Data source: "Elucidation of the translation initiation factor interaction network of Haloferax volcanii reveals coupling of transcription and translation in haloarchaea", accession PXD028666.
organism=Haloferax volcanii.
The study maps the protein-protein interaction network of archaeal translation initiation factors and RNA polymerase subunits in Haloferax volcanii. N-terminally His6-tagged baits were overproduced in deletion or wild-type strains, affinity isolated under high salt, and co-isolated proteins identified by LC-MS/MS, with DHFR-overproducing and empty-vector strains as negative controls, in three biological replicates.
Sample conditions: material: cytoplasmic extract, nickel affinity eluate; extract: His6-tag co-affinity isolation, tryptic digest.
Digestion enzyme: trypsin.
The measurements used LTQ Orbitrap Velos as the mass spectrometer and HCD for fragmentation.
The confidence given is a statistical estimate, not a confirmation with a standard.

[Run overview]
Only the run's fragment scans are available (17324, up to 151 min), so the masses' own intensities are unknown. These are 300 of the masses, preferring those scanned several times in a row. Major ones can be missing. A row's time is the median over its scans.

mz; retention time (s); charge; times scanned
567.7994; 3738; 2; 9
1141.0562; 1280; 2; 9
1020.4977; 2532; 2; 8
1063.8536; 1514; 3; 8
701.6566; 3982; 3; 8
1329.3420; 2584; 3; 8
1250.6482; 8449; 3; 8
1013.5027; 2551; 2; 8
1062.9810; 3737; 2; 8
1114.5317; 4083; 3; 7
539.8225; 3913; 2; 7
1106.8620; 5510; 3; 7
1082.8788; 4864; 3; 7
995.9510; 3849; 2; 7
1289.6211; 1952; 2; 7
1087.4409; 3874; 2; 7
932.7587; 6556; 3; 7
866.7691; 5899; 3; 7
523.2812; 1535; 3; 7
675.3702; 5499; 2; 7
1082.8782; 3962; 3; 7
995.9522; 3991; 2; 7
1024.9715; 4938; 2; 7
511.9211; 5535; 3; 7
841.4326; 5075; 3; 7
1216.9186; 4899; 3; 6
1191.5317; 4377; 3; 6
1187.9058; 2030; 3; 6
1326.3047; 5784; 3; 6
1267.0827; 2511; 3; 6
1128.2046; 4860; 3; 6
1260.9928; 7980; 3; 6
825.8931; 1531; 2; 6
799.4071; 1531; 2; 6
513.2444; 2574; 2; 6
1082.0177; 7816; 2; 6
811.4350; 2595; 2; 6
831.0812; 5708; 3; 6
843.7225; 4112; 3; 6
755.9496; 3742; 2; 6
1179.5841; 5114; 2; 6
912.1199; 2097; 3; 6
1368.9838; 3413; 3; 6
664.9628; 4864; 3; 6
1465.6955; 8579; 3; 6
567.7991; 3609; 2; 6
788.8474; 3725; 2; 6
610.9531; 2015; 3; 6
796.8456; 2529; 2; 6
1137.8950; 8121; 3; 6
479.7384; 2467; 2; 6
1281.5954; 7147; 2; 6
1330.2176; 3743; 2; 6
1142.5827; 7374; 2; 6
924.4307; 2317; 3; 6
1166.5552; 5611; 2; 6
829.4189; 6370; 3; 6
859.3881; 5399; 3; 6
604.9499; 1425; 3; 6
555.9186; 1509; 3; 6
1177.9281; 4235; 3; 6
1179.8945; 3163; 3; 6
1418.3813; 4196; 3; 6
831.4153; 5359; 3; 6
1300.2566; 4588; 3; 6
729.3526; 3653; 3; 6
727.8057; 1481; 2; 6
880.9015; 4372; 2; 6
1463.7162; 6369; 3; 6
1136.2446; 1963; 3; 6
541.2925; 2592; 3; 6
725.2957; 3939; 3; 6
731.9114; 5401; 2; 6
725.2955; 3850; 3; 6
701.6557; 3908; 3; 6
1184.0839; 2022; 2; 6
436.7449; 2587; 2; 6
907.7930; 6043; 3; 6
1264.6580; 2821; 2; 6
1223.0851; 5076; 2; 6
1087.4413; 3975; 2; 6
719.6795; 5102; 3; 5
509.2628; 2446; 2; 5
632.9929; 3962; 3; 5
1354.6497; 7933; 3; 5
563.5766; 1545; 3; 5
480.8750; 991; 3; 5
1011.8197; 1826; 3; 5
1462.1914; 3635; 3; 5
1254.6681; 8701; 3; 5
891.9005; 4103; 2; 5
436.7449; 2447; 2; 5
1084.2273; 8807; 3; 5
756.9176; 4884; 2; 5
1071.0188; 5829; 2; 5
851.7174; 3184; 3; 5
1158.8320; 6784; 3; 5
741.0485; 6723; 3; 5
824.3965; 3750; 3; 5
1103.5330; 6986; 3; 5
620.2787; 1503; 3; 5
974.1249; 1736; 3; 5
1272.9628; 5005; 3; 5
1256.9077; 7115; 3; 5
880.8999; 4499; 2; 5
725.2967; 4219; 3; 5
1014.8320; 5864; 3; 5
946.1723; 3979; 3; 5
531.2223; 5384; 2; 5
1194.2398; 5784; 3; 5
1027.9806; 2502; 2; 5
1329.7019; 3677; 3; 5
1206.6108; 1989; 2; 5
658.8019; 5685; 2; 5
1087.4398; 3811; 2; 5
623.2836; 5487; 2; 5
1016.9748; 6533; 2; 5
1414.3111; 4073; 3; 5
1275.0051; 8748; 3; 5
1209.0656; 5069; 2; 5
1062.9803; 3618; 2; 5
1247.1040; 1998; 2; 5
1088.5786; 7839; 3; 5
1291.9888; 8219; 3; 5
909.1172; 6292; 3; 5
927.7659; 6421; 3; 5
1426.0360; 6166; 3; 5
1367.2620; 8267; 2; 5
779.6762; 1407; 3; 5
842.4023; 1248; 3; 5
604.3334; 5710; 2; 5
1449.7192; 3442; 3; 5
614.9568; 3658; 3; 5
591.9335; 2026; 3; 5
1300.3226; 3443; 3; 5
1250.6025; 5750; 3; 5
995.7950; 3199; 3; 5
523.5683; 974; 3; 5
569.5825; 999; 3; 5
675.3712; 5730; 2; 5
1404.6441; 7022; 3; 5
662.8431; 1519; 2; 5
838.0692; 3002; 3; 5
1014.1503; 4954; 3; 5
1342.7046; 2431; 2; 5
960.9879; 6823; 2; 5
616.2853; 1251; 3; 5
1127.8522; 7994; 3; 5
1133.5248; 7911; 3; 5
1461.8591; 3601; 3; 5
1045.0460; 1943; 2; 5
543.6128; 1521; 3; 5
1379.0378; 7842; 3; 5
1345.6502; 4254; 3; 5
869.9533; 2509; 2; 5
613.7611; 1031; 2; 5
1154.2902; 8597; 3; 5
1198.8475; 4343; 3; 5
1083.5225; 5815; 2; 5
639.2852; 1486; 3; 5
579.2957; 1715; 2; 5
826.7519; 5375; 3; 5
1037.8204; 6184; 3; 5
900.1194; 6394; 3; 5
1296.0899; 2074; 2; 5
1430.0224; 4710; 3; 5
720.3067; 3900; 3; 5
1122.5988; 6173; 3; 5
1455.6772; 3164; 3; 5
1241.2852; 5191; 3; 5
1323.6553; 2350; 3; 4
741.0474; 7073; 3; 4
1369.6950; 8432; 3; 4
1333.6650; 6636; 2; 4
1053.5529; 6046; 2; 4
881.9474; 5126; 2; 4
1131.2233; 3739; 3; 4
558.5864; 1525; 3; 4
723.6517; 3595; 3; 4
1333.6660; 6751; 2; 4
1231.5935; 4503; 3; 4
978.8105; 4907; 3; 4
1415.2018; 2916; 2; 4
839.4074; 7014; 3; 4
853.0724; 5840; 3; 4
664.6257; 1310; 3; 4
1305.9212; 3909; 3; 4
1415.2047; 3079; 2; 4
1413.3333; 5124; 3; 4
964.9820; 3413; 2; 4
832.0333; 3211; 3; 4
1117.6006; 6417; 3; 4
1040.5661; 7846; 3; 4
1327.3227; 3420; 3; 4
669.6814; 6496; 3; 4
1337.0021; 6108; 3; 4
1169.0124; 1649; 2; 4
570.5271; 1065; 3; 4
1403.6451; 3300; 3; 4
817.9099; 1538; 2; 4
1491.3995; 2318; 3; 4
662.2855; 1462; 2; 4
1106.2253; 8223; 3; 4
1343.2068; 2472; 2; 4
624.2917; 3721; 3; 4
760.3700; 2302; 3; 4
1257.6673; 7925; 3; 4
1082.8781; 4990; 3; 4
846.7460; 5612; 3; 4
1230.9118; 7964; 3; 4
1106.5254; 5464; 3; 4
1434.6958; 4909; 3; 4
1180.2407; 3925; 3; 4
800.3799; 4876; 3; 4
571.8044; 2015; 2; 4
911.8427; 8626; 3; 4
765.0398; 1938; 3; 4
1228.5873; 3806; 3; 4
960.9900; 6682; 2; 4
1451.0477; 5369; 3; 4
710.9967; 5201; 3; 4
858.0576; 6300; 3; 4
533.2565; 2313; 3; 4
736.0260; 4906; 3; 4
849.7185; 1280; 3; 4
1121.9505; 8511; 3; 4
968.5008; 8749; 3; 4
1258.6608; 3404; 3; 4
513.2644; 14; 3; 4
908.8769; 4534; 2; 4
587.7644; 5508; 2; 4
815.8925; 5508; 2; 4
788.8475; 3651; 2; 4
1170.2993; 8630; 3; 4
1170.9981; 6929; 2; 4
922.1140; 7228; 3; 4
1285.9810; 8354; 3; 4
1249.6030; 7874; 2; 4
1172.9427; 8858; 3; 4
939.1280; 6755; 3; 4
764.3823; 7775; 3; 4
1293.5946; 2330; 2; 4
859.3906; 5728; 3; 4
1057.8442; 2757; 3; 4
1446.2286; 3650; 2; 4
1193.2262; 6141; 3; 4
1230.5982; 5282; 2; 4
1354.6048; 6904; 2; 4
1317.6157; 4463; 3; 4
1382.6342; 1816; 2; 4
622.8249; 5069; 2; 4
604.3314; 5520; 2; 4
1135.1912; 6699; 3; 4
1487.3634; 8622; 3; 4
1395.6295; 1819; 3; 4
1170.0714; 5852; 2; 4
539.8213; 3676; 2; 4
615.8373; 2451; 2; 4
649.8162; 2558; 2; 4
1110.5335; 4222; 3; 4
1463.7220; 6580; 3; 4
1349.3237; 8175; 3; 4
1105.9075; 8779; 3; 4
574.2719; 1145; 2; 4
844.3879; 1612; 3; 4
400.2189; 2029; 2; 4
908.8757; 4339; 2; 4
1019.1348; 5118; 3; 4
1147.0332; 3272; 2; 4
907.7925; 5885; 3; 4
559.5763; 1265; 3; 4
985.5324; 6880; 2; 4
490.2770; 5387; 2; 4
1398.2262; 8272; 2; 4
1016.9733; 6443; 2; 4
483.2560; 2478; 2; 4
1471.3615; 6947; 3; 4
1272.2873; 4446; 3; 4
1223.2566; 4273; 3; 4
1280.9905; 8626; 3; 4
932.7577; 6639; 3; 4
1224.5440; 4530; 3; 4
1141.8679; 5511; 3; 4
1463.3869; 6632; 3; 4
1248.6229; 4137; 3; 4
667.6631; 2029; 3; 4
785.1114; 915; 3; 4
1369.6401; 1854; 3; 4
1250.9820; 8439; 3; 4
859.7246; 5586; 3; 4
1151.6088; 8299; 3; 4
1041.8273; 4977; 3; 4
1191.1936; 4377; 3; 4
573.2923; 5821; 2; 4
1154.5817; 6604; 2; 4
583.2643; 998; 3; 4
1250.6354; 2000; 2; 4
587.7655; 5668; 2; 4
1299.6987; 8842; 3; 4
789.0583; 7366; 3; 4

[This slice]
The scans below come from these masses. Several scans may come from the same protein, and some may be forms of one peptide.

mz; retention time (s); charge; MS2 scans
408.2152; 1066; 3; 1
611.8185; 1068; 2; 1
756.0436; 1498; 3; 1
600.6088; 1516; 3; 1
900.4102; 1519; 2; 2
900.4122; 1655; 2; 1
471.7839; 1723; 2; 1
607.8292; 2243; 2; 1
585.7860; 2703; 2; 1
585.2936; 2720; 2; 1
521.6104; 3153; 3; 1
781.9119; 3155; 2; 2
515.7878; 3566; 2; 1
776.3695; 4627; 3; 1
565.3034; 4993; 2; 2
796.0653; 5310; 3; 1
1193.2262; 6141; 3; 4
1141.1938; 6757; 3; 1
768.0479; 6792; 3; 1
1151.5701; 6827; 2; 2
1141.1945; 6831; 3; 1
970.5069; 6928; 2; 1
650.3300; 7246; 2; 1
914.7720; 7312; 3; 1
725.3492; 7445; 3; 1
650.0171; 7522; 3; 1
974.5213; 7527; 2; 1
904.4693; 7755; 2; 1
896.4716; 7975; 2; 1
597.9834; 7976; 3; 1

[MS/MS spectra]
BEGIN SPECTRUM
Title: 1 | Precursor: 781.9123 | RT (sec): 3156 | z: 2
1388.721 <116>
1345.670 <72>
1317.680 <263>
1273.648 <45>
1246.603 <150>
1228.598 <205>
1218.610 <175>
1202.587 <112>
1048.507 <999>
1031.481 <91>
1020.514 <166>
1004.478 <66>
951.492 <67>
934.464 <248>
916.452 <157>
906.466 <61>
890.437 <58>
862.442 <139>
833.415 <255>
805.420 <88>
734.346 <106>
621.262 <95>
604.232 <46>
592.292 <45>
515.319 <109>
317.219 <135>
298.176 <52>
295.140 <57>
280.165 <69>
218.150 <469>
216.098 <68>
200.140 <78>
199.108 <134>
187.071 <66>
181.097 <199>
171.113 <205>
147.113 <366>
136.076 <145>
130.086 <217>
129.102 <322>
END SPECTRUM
Candidate: ADYDRLVTNPTVAK
Probability correct: 99%
Also possible: none
Fragment matches:
mz,ion
1048.507,b9
218.150,y2
147.113,y1
129.102,y1-H2O
1317.680,a12
833.415,b7
934.464,b8
130.086,y1-NH3
1228.598,b11-H2O
171.113,int VA
181.097,int PT-H2O
1218.610,a11
1020.514,a9
916.452,b8-H2O
1246.603,b11
136.076,imm. Y
317.219,y3
199.108,int PT
515.319,y5
734.346,b6
621.262,b5
1031.481,b9-NH3
805.420,a7
200.140,y2-H2O
1345.670,b12
280.165,int PTV-H2O
216.098,int TN
187.071,b2
906.466,a8
298.176,int PTV
604.232,b5-NH3

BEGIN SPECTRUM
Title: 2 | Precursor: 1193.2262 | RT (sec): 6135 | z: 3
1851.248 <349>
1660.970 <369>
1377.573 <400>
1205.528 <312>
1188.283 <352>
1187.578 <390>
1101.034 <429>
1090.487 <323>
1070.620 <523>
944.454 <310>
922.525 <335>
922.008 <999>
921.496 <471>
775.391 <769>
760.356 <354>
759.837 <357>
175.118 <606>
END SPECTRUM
Candidate: RVFWADAEDDGDEDDSSAAGIERPLVVTESVAR
Probability correct: 60%
Also possible: none
Fragment matches:
mz,ion
775.391,b6
175.118,y1
1070.620,y10
921.496,y18^2+
1101.034,y21^2+
1377.573,b12
1090.487,b9
1205.528,b10

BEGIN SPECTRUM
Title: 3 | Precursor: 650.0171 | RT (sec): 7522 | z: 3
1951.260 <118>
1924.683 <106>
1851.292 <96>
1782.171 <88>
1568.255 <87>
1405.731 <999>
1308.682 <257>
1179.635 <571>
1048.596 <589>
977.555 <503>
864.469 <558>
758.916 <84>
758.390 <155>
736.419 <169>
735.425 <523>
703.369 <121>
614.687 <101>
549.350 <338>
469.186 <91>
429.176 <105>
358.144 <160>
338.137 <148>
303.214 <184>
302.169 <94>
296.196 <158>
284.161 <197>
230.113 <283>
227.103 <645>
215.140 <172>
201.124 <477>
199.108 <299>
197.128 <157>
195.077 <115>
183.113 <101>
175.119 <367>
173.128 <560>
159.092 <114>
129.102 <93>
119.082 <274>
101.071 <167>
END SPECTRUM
Candidate: LSLTQPEMALEWFVKR
Probability correct: 99%
Also possible: none
Fragment matches:
mz,ion
1405.731,y11
227.103,int PE
1048.596,y8
1179.635,y9
173.128,a2
864.469,y6
735.425,y5
977.555,y7
201.124,b2
175.119,y1
549.350,y4
199.108,int PE-CO
230.113,int TQ
1308.682,y10
284.161,int SLT-H2O
303.214,y2
215.140,int LT
101.071,imm. Q
358.144,int PEM
296.196,b3-H2O
197.128,int LT-H2O
758.390,y12-H2O^2+
703.369,y11^2+
159.092,imm. W
183.113,b2-H2O
302.169,int SLT

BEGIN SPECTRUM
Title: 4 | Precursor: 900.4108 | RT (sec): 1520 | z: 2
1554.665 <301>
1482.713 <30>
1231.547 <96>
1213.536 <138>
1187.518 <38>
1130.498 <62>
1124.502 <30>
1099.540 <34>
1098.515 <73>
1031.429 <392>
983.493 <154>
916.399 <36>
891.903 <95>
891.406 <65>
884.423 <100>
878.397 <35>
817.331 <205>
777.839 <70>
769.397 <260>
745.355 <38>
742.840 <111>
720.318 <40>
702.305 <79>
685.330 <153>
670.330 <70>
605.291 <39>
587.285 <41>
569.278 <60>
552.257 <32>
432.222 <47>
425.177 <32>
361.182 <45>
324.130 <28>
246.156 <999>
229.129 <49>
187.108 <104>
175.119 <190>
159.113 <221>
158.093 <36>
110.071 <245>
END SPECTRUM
Candidate: SVEDRDDVDVTHADAR
Probability correct: 99%
Also possible: none
Fragment matches:
mz,ion
246.156,y2
1031.429,b9
1554.665,b14
769.397,y7
110.071,imm. H
159.113,a2
817.331,b7
175.119,y1
983.493,y9
685.330,y12^2+
1213.536,y11
742.840,y13^2+
187.108,b2
884.423,y8
1231.547,b11
891.903,precursor-NH3^2+
702.305,b6
1098.515,y10
777.839,b14^2+
670.330,y6
891.406,precursor-H2O^2+
1130.498,b10
569.278,y5
229.129,y2-NH3
432.222,y4
361.182,y3
587.285,b5
720.318,b13^2+
158.093,y1-NH3
916.399,b8
425.177,int THAD
552.257,y5-NH3
324.130,int HAD

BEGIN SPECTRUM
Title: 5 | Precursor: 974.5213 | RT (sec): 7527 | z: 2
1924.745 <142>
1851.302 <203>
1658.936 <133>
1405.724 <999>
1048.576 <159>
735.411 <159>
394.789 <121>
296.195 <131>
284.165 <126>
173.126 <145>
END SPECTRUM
Candidate: LSLTQPEMALEWFVKR
Probability correct: 60%
Also possible: none
Fragment matches:
mz,ion
1405.724,y11
1048.576,y8
173.126,a2
296.195,b3-H2O

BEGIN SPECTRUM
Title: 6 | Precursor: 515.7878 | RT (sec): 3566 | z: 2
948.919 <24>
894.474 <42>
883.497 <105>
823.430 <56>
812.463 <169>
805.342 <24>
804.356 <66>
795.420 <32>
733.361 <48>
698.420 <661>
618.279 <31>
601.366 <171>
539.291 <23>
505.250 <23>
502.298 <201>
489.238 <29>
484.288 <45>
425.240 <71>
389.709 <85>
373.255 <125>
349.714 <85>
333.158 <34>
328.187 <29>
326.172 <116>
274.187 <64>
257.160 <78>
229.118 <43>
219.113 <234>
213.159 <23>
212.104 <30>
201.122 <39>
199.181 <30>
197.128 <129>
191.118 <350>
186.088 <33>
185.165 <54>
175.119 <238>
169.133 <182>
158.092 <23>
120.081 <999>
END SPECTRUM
Candidate: FANPVEVVR
Probability correct: 99%
Also possible: none
Fragment matches:
mz,ion
120.081,imm. F
698.420,y6
191.118,a2
175.119,y1
219.113,b2
502.298,y4
169.133,int PV-CO
601.366,y5
812.463,y7
197.128,int PV
373.255,y3
326.172,int PVE
883.497,y8
349.714,y6^2+
257.160,y2-NH3
425.240,int PVEV
274.187,y2
484.288,y4-H2O
229.118,int VE
201.122,int VE-CO
333.158,b3
186.088,int AN
212.104,int NP
328.187,int VEV
158.092,y1-NH3

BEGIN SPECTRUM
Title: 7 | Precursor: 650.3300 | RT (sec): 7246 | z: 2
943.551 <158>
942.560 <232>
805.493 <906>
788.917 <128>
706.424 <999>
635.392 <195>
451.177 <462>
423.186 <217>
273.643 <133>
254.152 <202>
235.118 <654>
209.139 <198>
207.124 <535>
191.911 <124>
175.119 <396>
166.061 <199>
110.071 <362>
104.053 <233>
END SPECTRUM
Candidate: no peptide assigned

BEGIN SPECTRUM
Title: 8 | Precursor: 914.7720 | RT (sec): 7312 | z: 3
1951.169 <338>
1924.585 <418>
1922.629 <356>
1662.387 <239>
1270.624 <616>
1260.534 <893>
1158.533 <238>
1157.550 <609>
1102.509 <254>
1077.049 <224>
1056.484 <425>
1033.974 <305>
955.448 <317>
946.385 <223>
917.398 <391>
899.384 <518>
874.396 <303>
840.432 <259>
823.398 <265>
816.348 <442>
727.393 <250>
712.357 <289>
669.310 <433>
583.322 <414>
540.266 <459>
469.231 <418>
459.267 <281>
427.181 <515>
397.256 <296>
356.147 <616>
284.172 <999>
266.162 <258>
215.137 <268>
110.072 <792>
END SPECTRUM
Candidate: APEEIEM(+15.99)TLDDLVLTTDQEGEIHK
Probability correct: 85%
Also possible: PAEEIEM(+15.99)TLDDLVLTTDQEGEIHK, probability 10%
Two adjacent residues could be the other way round.
Fragment matches, assuming the first:
mz,ion
284.172,y2
1260.534,b11
110.072,imm. H
356.147,int PEE
1270.624,y11
1157.550,y10
899.384,b8-H2O
427.181,b4
540.266,b5
816.348,b7
669.310,b6
1056.484,y9
469.231,y8-H2O^2+
583.322,y5
917.398,b8
955.448,y8
397.256,y3
712.357,y6
215.137,int TL
823.398,y7-NH3
840.432,y7
266.162,y2-H2O

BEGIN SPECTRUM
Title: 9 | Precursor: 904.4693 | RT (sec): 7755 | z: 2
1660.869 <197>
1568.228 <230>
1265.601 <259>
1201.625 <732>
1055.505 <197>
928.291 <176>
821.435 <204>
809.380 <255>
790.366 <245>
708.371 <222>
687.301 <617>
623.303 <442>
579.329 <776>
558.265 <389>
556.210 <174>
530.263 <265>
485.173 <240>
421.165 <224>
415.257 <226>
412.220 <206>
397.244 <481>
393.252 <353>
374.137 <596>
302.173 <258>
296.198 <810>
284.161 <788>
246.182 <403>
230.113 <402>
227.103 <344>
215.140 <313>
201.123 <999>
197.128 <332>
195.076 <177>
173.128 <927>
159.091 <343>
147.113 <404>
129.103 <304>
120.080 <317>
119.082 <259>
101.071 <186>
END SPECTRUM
Candidate: LSLTQPEM(+15.99)ALEWFVK
Probability correct: 99%
Also possible: none
Fragment matches:
mz,ion
201.123,b2
173.128,a2
296.198,b3-H2O
284.161,int SLT-H2O
579.329,y4
1201.625,y10-CH4SO
687.301,int PEM(+15.99)ALE
374.137,int PEM(+15.99)
397.244,b4-H2O
147.113,y1
246.182,y2
230.113,int TQ
393.252,y3
227.103,int PE
159.091,imm. W
197.128,int LT-H2O
120.080,imm. F
215.140,int LT
129.103,y1-H2O
302.173,int SLT
415.257,b4
708.371,y5
101.071,imm. Q

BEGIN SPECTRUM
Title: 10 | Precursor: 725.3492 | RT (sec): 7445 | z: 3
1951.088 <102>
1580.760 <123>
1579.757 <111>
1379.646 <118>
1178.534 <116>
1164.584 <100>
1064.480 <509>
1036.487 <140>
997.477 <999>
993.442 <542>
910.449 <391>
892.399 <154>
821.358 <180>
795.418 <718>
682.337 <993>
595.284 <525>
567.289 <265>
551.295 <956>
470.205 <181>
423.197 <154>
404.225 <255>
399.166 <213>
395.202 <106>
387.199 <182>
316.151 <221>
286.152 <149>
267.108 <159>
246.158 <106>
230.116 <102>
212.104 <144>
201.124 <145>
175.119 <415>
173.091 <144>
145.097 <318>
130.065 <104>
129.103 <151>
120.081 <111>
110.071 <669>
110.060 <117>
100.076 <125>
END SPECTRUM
Candidate: ATGVEHPWDAISDLMFTQR
Probability correct: 99%
Also possible: none
Fragment matches:
mz,ion
997.477,y8
682.337,y5
551.295,y4
795.418,y6
110.071,imm. H
993.442,b9
595.284,b6
1064.480,b10
175.119,y1
910.449,y7
145.097,a2
567.289,a6
404.225,y3
316.151,int ISD
399.166,int PWD
387.199,y3-NH3
470.205,int PWDA
267.108,int EH
423.197,int GVEH
286.152,y2-NH3
201.124,int IS
212.104,b3-H2O
173.091,b2
1036.487,a10
1580.760,y13 isotope
120.081,imm. F
1579.757,y13
230.116,b3

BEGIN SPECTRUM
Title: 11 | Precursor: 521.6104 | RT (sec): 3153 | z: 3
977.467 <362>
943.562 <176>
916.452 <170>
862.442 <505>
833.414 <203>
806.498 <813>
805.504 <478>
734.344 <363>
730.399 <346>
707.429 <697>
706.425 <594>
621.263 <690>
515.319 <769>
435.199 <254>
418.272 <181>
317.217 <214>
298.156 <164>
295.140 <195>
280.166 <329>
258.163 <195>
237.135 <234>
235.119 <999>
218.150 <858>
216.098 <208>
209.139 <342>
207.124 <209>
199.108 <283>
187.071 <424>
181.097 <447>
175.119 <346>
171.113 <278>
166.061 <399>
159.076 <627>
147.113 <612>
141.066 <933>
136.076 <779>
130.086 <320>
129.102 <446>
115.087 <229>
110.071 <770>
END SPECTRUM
Same neutral mass as scan 1, at another charge and at about the same time. Recurring here: scan 1's b2, b5, b6, b7, y1, y2, y3 and y5.
Candidate: ADYDRLVTNPTVAK
Probability correct: 99%
Also possible: none
Fragment matches:
mz,ion
218.150,y2
136.076,imm. Y
515.319,y5
621.263,b5
159.076,a2
147.113,y1
129.102,y1-H2O
187.071,b2
734.344,b6
130.086,y1-NH3
435.199,int YDR
317.217,y3
833.414,b7
258.163,y5^2+
916.452,b8-H2O

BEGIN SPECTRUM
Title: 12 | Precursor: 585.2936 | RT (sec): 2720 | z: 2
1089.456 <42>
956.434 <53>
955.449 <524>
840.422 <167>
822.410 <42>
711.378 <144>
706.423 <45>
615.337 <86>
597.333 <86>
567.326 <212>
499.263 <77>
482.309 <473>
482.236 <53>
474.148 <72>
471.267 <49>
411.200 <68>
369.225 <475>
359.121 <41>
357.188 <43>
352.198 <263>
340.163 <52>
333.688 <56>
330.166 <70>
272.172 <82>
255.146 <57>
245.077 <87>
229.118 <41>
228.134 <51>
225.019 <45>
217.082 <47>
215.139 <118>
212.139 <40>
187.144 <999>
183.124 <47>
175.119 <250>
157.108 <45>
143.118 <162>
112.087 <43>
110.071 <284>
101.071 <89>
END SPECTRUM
Candidate: TLDENDLPPR
Probability correct: 99%
Also possible: none
Fragment matches:
mz,ion
187.144,a2
955.449,y8
369.225,y3
482.309,y4
352.198,y3-NH3
175.119,y1
840.422,y7
711.378,y6
215.139,b2
245.077,int DE
597.333,y5
272.172,y2
474.148,int DEND
330.166,b3
255.146,y2-NH3
217.082,int DE-CO
157.108,y1-H2O
112.087,imm. R-NH3
822.410,y7-H2O
359.121,int DEN
229.118,int LD

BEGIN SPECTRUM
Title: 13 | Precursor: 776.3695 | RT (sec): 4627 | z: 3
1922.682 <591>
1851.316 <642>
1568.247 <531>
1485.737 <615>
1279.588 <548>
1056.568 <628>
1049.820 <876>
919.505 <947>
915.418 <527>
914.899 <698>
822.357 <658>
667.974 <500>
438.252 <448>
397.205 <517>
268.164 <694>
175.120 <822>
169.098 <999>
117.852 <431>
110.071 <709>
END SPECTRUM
Candidate: no peptide assigned

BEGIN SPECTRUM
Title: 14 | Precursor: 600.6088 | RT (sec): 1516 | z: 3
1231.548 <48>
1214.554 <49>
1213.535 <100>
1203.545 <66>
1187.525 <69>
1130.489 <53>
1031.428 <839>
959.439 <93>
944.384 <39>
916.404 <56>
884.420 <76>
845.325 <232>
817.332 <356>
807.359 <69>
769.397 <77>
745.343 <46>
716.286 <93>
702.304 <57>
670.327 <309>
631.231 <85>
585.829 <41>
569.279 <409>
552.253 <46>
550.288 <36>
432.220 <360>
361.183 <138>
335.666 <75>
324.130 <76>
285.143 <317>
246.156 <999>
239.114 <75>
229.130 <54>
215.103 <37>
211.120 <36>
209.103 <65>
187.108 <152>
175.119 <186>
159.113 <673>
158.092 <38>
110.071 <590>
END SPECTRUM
The same neutral mass as scan 4, at another charge and at about the same time. The peaks in common include scan 4's y2, y3, y4, y5, y6, y7, y8 and y11.
Candidate: SVEDRDDVDVTHADAR
Probability correct: 99%
Also possible: none
Fragment matches:
mz,ion
246.156,y2
1031.428,b9
159.113,a2
110.071,imm. H
569.279,y5
432.220,y4
817.332,b7
285.143,y5^2+
670.327,y6
175.119,y1
187.108,b2
361.183,y3
1213.535,y11
769.397,y7
884.420,y8
324.130,int HAD
335.666,y6^2+
239.114,int TH
807.359,y14^2+
1203.545,a11
209.103,int HA
702.304,b6
916.404,b8
229.130,y2-NH3
1130.489,b10
1231.548,b11
552.253,y5-NH3
158.092,y1-NH3
215.103,int DV
211.120,int TH-CO

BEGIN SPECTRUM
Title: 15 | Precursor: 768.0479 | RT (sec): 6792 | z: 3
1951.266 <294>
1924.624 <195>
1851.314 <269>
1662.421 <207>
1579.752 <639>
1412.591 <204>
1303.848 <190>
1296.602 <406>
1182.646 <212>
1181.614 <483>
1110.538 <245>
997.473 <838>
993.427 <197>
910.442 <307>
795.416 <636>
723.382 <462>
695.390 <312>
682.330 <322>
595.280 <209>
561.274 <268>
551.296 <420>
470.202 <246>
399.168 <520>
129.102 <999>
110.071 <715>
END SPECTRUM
Compared with scan 10, the neutral mass is about 128.10 Da heavier. The peaks in common include that scan's y4, y5, y6, y7, y8 and y13. Moved by the same mass: scan 10's b6 to 723.382 (b7 here).
Candidate: KATGVEHPWDAISDLMFTQR
Probability correct: 90%
Also possible: none
Fragment matches:
mz,ion
997.473,y8
110.071,imm. H
1579.752,y13
795.416,y6
399.168,int PWD
1181.614,y10
723.382,b7
551.296,y4
1296.602,y11
682.330,y5
910.442,y7
561.274,b10^2+
470.202,int PWDA

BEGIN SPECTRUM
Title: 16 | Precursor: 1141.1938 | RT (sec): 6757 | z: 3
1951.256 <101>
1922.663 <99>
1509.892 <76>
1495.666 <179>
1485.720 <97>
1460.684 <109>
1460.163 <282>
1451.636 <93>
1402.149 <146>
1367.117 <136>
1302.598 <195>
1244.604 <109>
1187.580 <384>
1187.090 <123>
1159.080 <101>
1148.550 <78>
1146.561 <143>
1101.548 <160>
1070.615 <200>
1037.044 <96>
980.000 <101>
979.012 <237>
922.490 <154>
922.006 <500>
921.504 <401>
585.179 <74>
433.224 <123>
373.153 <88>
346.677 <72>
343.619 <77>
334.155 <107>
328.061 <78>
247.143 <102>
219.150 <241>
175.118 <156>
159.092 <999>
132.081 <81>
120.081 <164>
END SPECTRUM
Candidate: VFWADAEDDGDEDDSSAAGIERPLVVTESVAR
Probability correct: 90%
Also possible: none
Fragment matches:
mz,ion
159.092,imm. W
922.006,y18^2+ isotope
921.504,y18^2+
219.150,a2
979.012,y19^2+
1070.615,y10
1495.666,b28^2+
120.081,imm. F
175.118,y1
1402.149,y27^2+
1187.090,y23^2+
433.224,b3
1244.604,y24^2+
334.155,int FW
247.143,b2
373.153,int WAD

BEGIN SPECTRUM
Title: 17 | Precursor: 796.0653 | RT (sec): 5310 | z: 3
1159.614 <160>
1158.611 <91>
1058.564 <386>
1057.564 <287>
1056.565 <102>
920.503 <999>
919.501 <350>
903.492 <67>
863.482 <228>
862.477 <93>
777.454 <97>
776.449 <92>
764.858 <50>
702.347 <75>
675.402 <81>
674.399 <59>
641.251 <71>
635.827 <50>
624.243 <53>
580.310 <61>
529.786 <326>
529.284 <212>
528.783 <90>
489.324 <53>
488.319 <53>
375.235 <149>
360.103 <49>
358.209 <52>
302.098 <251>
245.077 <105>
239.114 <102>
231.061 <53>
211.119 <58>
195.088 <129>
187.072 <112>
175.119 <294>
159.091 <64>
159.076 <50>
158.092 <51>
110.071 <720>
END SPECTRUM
Candidate: unknown

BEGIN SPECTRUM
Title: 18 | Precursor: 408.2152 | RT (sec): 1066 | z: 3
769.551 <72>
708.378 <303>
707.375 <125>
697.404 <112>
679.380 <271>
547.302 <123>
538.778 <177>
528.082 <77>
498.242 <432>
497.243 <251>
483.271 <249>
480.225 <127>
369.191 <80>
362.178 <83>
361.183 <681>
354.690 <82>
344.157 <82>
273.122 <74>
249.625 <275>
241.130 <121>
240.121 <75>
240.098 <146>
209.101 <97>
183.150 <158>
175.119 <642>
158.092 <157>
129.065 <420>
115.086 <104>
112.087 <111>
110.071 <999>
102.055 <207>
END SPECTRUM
Candidate: EQTRPIHADR
Probability correct: 99%
Also possible: none
Fragment matches:
mz,ion
110.071,imm. H
361.183,y3
175.119,y1
498.242,y4
708.378,y6
249.625,y4^2+
497.243,b4-H2O
483.271,y8^2+
102.055,a1
538.778,y9-NH3^2+
158.092,y1-NH3
240.098,b2-H2O
547.302,y9^2+
112.087,imm. R-NH3
209.101,int HA
354.690,y6^2+
344.157,y3-NH3
273.122,y2-NH3

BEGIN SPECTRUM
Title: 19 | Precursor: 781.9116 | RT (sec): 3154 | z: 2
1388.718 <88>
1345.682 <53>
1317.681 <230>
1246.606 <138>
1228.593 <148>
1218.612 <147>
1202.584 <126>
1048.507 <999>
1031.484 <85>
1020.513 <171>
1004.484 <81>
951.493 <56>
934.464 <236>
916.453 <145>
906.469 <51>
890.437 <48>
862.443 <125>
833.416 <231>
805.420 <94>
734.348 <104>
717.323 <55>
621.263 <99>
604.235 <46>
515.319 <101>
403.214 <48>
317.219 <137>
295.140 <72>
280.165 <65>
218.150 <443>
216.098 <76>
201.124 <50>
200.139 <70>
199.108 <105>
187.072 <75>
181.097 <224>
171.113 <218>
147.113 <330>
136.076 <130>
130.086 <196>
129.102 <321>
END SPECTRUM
The same neutral mass as scan 11, in a different charge state and at about the same time. The peaks in common include scan 11's b2, b5, b6, b7, y1, y2, y3 and y5.
Candidate: ADYDRLVTNPTVAK
Probability correct: 99%
Also possible: none
Fragment matches:
mz,ion
1048.507,b9
218.150,y2
147.113,y1
129.102,y1-H2O
934.464,b8
833.416,b7
1317.681,a12
181.097,int PT-H2O
171.113,int VA
130.086,y1-NH3
1020.513,a9
1228.593,b11-H2O
1218.612,a11
916.453,b8-H2O
1246.606,b11
317.219,y3
136.076,imm. Y
199.108,int PT
734.348,b6
515.319,y5
621.263,b5
805.420,a7
1031.484,b9-NH3
216.098,int TN
187.072,b2
200.139,y2-H2O
717.323,b6-NH3
1345.682,b12
906.469,a8
201.124,y2-NH3
604.235,b5-NH3

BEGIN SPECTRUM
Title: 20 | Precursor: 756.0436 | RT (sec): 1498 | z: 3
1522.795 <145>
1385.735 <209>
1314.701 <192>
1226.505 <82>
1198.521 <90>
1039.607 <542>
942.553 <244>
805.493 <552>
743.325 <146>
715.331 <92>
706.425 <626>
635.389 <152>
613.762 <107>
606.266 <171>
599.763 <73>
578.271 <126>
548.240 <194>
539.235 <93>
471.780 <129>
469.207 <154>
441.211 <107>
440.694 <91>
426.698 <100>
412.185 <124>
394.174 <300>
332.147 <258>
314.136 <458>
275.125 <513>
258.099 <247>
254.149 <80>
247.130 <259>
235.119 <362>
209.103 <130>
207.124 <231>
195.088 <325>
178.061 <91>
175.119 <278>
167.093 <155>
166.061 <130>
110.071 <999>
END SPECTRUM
Candidate: none found

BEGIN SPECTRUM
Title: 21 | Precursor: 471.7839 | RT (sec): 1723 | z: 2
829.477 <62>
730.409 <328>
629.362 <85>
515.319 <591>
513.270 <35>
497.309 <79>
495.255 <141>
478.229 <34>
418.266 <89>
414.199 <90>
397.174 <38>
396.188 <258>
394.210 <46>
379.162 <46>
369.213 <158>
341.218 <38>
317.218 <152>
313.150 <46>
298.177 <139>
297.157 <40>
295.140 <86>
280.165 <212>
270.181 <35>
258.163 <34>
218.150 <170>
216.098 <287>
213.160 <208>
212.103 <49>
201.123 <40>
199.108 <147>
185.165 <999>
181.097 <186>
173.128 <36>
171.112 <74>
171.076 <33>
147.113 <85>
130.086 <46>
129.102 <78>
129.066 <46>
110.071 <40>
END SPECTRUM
Relative to scan 19, this peptide measures about 620.26 Da lighter. Shared peaks include that scan's y1, y2, y3 and y5. Moved by the same mass: that scan's b7 to 213.160 (b2 here).
Candidate: LVTNPTVAK
Probability correct: 99%
Also possible: none
Fragment matches:
mz,ion
185.165,a2
515.319,y5
730.409,y7
216.098,int TN
280.165,int PTV-H2O
213.160,b2
181.097,int PT-H2O
218.150,y2
369.213,int PTVA
317.218,y3
199.108,int PT
298.177,int PTV
414.199,int TNPT
418.266,y4
295.140,int TNP-H2O
147.113,y1
629.362,y6
497.309,y5-H2O
129.102,y1-H2O
171.112,int VA
829.477,y8
212.103,int NP
130.086,y1-NH3
313.150,int TNP
201.123,y2-NH3
258.163,y5^2+

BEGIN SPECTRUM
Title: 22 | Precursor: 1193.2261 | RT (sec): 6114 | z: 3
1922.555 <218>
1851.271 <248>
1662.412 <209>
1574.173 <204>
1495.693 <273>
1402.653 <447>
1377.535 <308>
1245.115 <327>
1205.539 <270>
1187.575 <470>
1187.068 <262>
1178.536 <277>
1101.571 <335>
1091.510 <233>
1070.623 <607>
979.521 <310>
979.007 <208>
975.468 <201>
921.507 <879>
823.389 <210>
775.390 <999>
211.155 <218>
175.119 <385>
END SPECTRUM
Compared with scan 16, this peptide measures about 156.10 Da heavier. Shared peaks include scan 16's y1, y10, y18^2+, y19^2+ and y23^2+.
Candidate: RVFWADAEDDGDEDDSSAAGIERPLVVTESVAR
Probability correct: 60%
Also possible: none
Fragment matches:
mz,ion
775.390,b6
921.507,y18^2+
1070.623,y10
1187.575,y23^2+ isotope
175.119,y1
1205.539,b10
1187.068,y23^2+
979.007,y19^2+
975.468,b8

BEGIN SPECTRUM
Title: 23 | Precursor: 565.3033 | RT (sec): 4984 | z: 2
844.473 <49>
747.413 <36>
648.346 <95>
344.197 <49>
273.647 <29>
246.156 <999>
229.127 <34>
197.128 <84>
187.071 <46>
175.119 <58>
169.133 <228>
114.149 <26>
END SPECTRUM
Candidate: ADADVWLIAR
Probability correct: 65%
Also possible: none
Fragment matches:
mz,ion
246.156,y2
175.119,y1
187.071,b2
229.127,y2-NH3

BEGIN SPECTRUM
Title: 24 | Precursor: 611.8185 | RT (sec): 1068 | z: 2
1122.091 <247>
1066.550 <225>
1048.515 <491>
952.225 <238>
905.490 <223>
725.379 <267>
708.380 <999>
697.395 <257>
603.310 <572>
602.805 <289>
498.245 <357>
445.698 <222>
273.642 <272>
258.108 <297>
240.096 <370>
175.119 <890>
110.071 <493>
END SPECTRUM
Same neutral mass as scan 18, at another charge and at about the same time. Recurring here: scan 18's y1, y4 and y6.
Candidate: EQTRPIHADR
Probability correct: 90%
Also possible: none
Fragment matches:
mz,ion
708.380,y6
175.119,y1
603.310,precursor-NH3^2+
110.071,imm. H
1048.515,b9
240.096,b2-H2O
498.245,y4
258.108,b2
602.805,precursor-H2O^2+

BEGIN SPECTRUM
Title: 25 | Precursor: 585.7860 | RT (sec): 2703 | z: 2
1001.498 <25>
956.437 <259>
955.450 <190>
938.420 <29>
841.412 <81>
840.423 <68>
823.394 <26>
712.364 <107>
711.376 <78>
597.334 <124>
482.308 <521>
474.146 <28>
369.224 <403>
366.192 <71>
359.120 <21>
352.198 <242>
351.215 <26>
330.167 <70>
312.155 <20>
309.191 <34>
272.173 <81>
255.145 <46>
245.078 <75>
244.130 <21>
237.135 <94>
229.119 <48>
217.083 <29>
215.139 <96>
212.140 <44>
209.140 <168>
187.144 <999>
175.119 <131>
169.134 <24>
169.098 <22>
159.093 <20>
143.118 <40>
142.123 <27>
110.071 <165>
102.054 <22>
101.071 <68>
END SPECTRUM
Relative to scan 12, this peptide measures about 0.98 Da heavier. Recurring here: that scan's b2, b3, y1, y2, y3, y4 and y5. Shifted by that mass: that scan's y6 to 712.364, y7 to 841.412, y8 to 956.437.
Candidate: TLDEN(+0.98)DLPPR
Probability correct: 98%
Also possible: none
Fragment matches:
mz,ion
187.144,a2
482.308,y4
369.224,y3
956.437,y8
352.198,y3-NH3
175.119,y1
597.334,y5
712.364,y6
215.139,b2
272.173,y2
841.412,y7
245.078,int DE
330.167,b3
229.119,int LD
255.145,y2-NH3
938.420,y8-H2O
217.083,int DE-CO
823.394,y7-H2O
351.215,y3-H2O
102.054,imm. E
312.155,b3-H2O

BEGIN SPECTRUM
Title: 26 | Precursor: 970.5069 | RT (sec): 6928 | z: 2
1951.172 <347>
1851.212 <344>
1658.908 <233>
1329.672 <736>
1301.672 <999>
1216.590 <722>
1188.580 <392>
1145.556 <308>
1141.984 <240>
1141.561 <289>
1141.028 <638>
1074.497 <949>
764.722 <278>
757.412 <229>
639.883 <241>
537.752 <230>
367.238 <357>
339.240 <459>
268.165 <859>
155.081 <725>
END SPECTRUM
Candidate: none found

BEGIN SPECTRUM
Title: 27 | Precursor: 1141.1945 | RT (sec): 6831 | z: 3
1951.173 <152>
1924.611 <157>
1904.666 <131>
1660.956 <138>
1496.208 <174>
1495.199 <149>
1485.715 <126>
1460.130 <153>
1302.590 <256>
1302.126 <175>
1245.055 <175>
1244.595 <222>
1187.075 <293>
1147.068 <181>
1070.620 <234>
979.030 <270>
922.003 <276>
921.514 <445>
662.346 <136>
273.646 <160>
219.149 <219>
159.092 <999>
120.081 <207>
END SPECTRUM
The same precursor as scan 16. The peaks in common include that scan's y10, y18^2+, y19^2+, y23^2+ and y24^2+.
Candidate: VFWADAEDDGDEDDSSAAGIERPLVVTESVAR
Probability correct: 90%
Also possible: none
Fragment matches:
mz,ion
159.092,imm. W
921.514,y18^2+
1187.075,y23^2+
979.030,y19^2+
1070.620,y10
1244.595,y24^2+
219.149,a2
120.081,imm. F
1302.126,y25^2+
1495.199,y29^2+
662.346,y6

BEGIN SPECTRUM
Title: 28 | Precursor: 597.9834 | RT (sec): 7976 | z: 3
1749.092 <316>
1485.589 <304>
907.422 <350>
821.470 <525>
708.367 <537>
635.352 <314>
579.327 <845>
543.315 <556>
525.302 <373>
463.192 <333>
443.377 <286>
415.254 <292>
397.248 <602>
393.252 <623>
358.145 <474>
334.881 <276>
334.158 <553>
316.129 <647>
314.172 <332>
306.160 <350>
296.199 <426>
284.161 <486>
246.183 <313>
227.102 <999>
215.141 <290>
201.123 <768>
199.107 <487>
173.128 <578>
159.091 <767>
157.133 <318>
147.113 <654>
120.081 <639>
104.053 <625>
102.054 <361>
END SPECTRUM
Relative to scan 9, this peptide measures about 16.00 Da lighter. Shared peaks include that scan's b2, b4, y1, y2, y3, y4 and y5.
Candidate: LSLTQPEMALEWFVK
Probability correct: 99%
Also possible: none
Fragment matches:
mz,ion
227.102,int PE
579.327,y4
201.123,b2
159.091,imm. W
147.113,y1
316.129,int EW
120.081,imm. F
104.053,imm. M
393.252,y3
397.248,b4-H2O
173.128,a2
543.315,b5
334.158,int WF
708.367,y5
821.470,y6
199.107,int PE-CO
358.145,int PEM
296.199,b3-H2O
525.302,b5-H2O
102.054,imm. E
306.160,int WF-CO
314.172,int ALE
246.183,y2
415.254,b4
215.141,int LT

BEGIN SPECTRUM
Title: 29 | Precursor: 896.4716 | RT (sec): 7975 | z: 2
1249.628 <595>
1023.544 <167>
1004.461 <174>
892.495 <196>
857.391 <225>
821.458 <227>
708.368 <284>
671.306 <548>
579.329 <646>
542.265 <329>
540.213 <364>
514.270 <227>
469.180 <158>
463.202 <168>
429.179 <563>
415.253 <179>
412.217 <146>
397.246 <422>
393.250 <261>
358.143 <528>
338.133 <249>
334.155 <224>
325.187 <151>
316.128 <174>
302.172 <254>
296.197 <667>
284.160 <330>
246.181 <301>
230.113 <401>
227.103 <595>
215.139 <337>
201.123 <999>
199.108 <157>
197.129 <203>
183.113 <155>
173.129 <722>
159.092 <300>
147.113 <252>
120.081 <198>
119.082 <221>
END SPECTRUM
Same neutral mass as scan 28, in a different charge state and at about the same time. Shared peaks include scan 28's b2, b4, y1, y2, y3, y4, y5 and y6.
Candidate: LSLTQPEMALEWFVK
Probability correct: 99%
Also possible: none
Fragment matches:
mz,ion
201.123,b2
173.129,a2
296.197,b3-H2O
579.329,y4
1249.628,y10
227.103,int PE
429.179,int PEMA
671.306,int PEMALE
358.143,int PEM
397.246,b4-H2O
230.113,int TQ
215.139,int LT
284.160,int SLT-H2O
542.265,int PEMAL
246.181,y2
159.092,imm. W
708.368,y5
393.250,y3
302.172,int SLT
147.113,y1
821.458,y6
334.155,int WF
197.129,int LT-H2O
120.081,imm. F
892.495,y7
415.253,b4
316.128,int EW
199.108,int PE-CO
183.113,b2-H2O

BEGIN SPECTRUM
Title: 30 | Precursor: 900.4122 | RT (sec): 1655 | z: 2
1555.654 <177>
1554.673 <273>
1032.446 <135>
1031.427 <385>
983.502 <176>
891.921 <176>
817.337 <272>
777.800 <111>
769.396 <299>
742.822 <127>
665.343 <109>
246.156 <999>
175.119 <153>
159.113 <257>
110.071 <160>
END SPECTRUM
The same precursor as scan 4, but 2 min later. Recurring here: scan 4's b7, b9, b14, y1, y2, y7 and y9.
Candidate: SVEDRDDVDVTHADAR
Probability correct: 90%
Also possible: none
Fragment matches:
mz,ion
246.156,y2
1031.427,b9
769.396,y7
1554.673,b14
817.337,b7
159.113,a2
983.502,y9
110.071,imm. H
175.119,y1

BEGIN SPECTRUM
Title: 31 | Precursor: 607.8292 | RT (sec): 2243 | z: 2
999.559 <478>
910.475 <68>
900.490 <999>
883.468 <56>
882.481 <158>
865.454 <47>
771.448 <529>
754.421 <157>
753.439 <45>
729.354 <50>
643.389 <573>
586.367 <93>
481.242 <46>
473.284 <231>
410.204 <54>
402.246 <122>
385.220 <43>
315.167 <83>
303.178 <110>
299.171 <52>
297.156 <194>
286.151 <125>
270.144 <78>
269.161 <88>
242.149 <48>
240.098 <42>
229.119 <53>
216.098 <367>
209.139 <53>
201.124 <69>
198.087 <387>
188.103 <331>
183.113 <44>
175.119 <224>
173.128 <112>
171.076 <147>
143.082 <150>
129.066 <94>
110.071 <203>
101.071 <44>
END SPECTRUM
Candidate: NTVEQGLAVQR
Probability correct: 99%
Also possible: none
Fragment matches:
mz,ion
900.490,y8
643.389,y6
771.448,y7
999.559,y9
198.087,b2-H2O
216.098,b2
188.103,a2
473.284,y4
175.119,y1
297.156,b3-H2O
882.481,y8-H2O
754.421,y7-NH3
286.151,y2-NH3
402.246,y3
173.128,int TV-CO
303.178,y2
586.367,y5
315.167,b3
201.124,int TV
883.468,y8-NH3
229.119,int VE
299.171,int QGL
242.149,int GLA
183.113,int TV-H2O
101.071,imm. Q
385.220,y3-NH3

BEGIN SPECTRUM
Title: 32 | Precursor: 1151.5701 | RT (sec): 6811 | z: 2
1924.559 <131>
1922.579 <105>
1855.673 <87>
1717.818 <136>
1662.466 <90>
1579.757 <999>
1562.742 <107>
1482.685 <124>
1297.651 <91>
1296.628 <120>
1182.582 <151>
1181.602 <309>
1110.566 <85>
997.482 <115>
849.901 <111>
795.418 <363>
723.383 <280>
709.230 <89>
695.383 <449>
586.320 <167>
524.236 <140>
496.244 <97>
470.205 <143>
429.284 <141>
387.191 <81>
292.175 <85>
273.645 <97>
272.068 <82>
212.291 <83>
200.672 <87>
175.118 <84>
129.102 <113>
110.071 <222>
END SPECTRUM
Same neutral mass as scan 15, in a different charge state and at about the same time. Recurring here: scan 15's b7, y6, y8, y10, y11 and y13.
Candidate: KATGVEHPWDAISDLMFTQR
Probability correct: 90%
Also possible: none
Fragment matches:
mz,ion
1579.757,y13
695.383,a7
795.418,y6
1181.602,y10
723.383,b7
110.071,imm. H
586.320,b6
470.205,int PWDA
1296.628,y11
997.482,y8
849.901,y14-H2O^2+
1562.742,y13-NH3
1110.566,y9
175.118,y1
387.191,int TGVE

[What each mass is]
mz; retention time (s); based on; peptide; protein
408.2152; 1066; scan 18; EQTRPIHADR; ATP-binding protein (A0A8T5CEP5)
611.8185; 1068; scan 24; EQTRPIHADR; ATP-binding protein (A0A8T5CEP5)
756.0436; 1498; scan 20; unknown; -
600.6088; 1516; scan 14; SVEDRDDVDVTHADAR; ATP-binding protein (A0A8T5CEP5)
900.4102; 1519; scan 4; SVEDRDDVDVTHADAR; ATP-binding protein (A0A8T5CEP5)
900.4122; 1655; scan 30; SVEDRDDVDVTHADAR; ATP-binding protein (A0A8T5CEP5)
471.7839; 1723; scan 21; LVTNPTVAK; ATP-binding protein (A0A8T5CEP5)
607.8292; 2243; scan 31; NTVEQGLAVQR; Gfo/Idh/MocA family oxidoreductase (A0A8T5C8S1)
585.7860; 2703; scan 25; TLDEN(+0.98)DLPPR; ATP-binding protein (A0A8T5CEP5)
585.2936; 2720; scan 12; TLDENDLPPR; ATP-binding protein (A0A8T5CEP5)
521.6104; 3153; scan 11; ADYDRLVTNPTVAK; ATP-binding protein (A0A8T5CEP5)
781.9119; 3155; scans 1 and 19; ADYDRLVTNPTVAK; ATP-binding protein (A0A8T5CEP5)
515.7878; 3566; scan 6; FANPVEVVR; Gfo/Idh/MocA family oxidoreductase (A0A8T5C8S1)
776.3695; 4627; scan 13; unknown; -
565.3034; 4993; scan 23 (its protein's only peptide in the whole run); ADADVWLIAR (uncertain); ABC transporter substrate-binding protein (A0A558G2W3), if the peptide is right (rests on one peptide)
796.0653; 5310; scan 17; unknown; -
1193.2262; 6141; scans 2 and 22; RVFWADAEDDGDEDDSSAAGIERPLVVTESVAR (uncertain); ATP-binding protein (A0A8T5CEP5), if the peptide is right
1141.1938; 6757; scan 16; VFWADAEDDGDEDDSSAAGIERPLVVTESVAR; ATP-binding protein (A0A8T5CEP5)
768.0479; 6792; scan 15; KATGVEHPWDAISDLMFTQR; ATP-binding protein (A0A8T5CEP5)
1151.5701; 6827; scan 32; KATGVEHPWDAISDLMFTQR; ATP-binding protein (A0A8T5CEP5)
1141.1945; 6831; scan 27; VFWADAEDDGDEDDSSAAGIERPLVVTESVAR; ATP-binding protein (A0A8T5CEP5)
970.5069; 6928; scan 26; unknown; -
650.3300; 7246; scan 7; unknown; -
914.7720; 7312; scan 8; APEEIEM(+15.99)TLDDLVLTTDQEGEIHK; ATP-binding protein (A0A8T5CEP5)
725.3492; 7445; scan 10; ATGVEHPWDAISDLMFTQR; ATP-binding protein (A0A8T5CEP5)
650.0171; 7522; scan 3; LSLTQPEMALEWFVKR; ATP-binding protein (A0A8T5CEP5)
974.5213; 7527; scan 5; LSLTQPEMALEWFVKR (uncertain); ATP-binding protein (A0A8T5CEP5), if the peptide is right
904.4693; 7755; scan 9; LSLTQPEM(+15.99)ALEWFVK; ATP-binding protein (A0A8T5CEP5)
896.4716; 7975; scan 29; LSLTQPEMALEWFVK; ATP-binding protein (A0A8T5CEP5)
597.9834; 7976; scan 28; LSLTQPEMALEWFVK; ATP-binding protein (A0A8T5CEP5)

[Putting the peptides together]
- Scans 1, 3, 4, 8, 9, 10, 11, 12, 14, 15, 16, 18, 19, 21, 24, 25, 27, 28, 29, 30 and 32: 11 peptides of ATP-binding protein (JK351_12610, A0A8T5CEP5). These scans cover residues 23-32, 36-87, 94-149 and 176-199 of its 474 residues. Scans 2, 5 and 22 may belong here too.
- Scans 6 and 31: 2 peptides of Gfo/Idh/MocA family oxidoreductase (JK351_04605, A0A8T5C8S1). These scans cover residues 126-134 and 326-336 of its 366 residues.